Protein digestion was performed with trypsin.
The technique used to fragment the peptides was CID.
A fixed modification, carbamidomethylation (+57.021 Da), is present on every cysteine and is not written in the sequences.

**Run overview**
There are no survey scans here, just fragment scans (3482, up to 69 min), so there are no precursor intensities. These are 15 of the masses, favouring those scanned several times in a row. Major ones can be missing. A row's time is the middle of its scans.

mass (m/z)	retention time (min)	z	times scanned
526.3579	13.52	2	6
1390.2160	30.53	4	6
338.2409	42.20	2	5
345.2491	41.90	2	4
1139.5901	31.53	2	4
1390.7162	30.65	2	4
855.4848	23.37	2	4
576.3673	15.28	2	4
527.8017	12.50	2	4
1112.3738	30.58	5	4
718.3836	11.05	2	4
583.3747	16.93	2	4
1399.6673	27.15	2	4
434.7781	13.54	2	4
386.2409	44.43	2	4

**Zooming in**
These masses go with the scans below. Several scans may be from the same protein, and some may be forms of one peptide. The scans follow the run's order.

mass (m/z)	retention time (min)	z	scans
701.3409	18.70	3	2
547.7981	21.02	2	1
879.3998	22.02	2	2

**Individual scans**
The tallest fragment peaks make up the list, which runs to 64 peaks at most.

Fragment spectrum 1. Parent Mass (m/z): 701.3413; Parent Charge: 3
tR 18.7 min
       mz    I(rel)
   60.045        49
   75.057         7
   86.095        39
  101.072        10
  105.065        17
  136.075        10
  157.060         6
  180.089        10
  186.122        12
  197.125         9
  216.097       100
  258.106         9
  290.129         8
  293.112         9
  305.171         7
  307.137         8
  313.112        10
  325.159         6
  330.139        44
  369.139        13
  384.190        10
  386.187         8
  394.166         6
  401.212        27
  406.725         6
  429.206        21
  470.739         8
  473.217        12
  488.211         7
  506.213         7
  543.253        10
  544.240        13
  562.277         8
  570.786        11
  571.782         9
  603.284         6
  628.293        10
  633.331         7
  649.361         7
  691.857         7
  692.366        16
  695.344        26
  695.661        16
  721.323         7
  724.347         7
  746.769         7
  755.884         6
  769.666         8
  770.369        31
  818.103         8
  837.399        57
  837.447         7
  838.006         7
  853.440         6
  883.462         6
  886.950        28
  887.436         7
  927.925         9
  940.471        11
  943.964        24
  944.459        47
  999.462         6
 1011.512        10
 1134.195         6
Proposed peptide: SQNVYELQEAGIGGICHAR
Chance of being right: 99%
Explained peaks:
- a1, 60.05
- immonium L/I, 86.10
- immonium Q, 101.07
- immonium Y, 136.08
- b2, 216.10
- int(QE), 258.11
- int(YE), 293.11
- b3-NH3, 313.11
- b3, 330.14
- a4, 401.21
- b4, 429.21
- y9²⁺, 470.74
- y4, 543.25
- y11-NH3²⁺, 562.28
- y11²⁺, 570.79
- precursor-H2O³⁺, 695.34
- precursor-NH3³⁺, 695.66
- b6, 721.32
- y14²⁺, 755.88
- y7, 770.37
- y15²⁺, 837.40
- y8, 883.46
- y16²⁺, 886.95
- y9, 940.47
- y17²⁺, 943.96
- b8-H2O, 944.46
- y18-NH3²⁺, 999.46
- y10, 1011.51

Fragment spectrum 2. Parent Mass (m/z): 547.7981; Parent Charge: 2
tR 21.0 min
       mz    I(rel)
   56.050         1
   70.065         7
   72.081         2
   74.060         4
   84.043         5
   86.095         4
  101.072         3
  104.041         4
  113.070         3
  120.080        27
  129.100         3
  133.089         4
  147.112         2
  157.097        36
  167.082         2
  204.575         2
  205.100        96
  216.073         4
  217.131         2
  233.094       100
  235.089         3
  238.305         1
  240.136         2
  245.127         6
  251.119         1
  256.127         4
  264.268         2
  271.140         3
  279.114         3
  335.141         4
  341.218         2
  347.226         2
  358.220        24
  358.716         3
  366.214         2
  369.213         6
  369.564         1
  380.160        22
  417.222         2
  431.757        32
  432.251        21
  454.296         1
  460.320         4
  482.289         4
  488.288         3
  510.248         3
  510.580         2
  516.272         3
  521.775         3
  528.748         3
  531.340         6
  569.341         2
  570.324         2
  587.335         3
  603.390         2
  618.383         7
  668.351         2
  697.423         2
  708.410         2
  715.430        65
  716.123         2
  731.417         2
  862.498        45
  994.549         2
Proposed peptide: TMFPSAIISK
Chance of being right: 99%
Explained peaks:
- immonium P, 70.07
- a1, 74.06
- immonium L/I, 86.10
- immonium F, 120.08
- y1, 147.11
- a2, 205.10
- int(FP-CO), 217.13
- b2, 233.09
- int(FP), 245.13
- int(MF-CO), 251.12
- int(PSA), 256.13
- int(MF), 279.11
- y3, 347.23
- y7²⁺, 358.22
- int(PSAI), 369.21
- b3, 380.16
- y8²⁺, 431.76
- y4, 460.32
- y5, 531.34
- y6, 618.38
- y7-H2O, 697.42
- y7, 715.43
- y8, 862.50

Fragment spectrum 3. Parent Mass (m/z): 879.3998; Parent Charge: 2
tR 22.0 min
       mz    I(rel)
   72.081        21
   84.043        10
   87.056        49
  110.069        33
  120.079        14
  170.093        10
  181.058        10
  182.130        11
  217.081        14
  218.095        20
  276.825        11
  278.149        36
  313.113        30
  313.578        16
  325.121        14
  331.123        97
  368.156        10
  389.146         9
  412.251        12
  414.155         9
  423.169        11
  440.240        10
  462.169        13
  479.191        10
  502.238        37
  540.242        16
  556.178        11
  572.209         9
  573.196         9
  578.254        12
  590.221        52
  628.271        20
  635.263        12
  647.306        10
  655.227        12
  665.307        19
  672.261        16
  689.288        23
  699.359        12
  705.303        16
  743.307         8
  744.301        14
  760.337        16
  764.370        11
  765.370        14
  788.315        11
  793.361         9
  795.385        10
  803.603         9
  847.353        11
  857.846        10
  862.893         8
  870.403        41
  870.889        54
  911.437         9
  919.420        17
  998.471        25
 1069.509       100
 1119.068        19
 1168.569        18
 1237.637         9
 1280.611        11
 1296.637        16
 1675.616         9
Proposed peptide: ESNMQVASFVYSHMK
Chance of being right: 98%
Explained peaks:
- immonium V, 72.08
- immonium E-H2O, 84.04
- immonium N, 87.06
- immonium H, 110.07
- immonium F, 120.08
- b2, 217.08
- y2, 278.15
- b3-H2O, 313.11
- b3, 331.12
- b4, 462.17
- y4, 502.24
- b5-H2O, 572.21
- b5-NH3, 573.20
- b5, 590.22
- y5-H2O, 647.31
- y5, 665.31
- b6-NH3, 672.26
- b6, 689.29
- b7-NH3, 743.31
- b7, 760.34
- y6, 764.37
- b8, 847.35
- precursor-H2O²⁺, 870.40
- precursor-NH3²⁺, 870.89
- y7, 911.44
- y8, 998.47
- y9, 1069.51
- y10, 1168.57
- y11, 1296.64

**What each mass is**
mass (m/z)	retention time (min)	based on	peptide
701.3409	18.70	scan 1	SQNVYELQEAGIGGICHAR
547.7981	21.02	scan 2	TMFPSAIISK
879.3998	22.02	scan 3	ESNMQVASFVYSHMK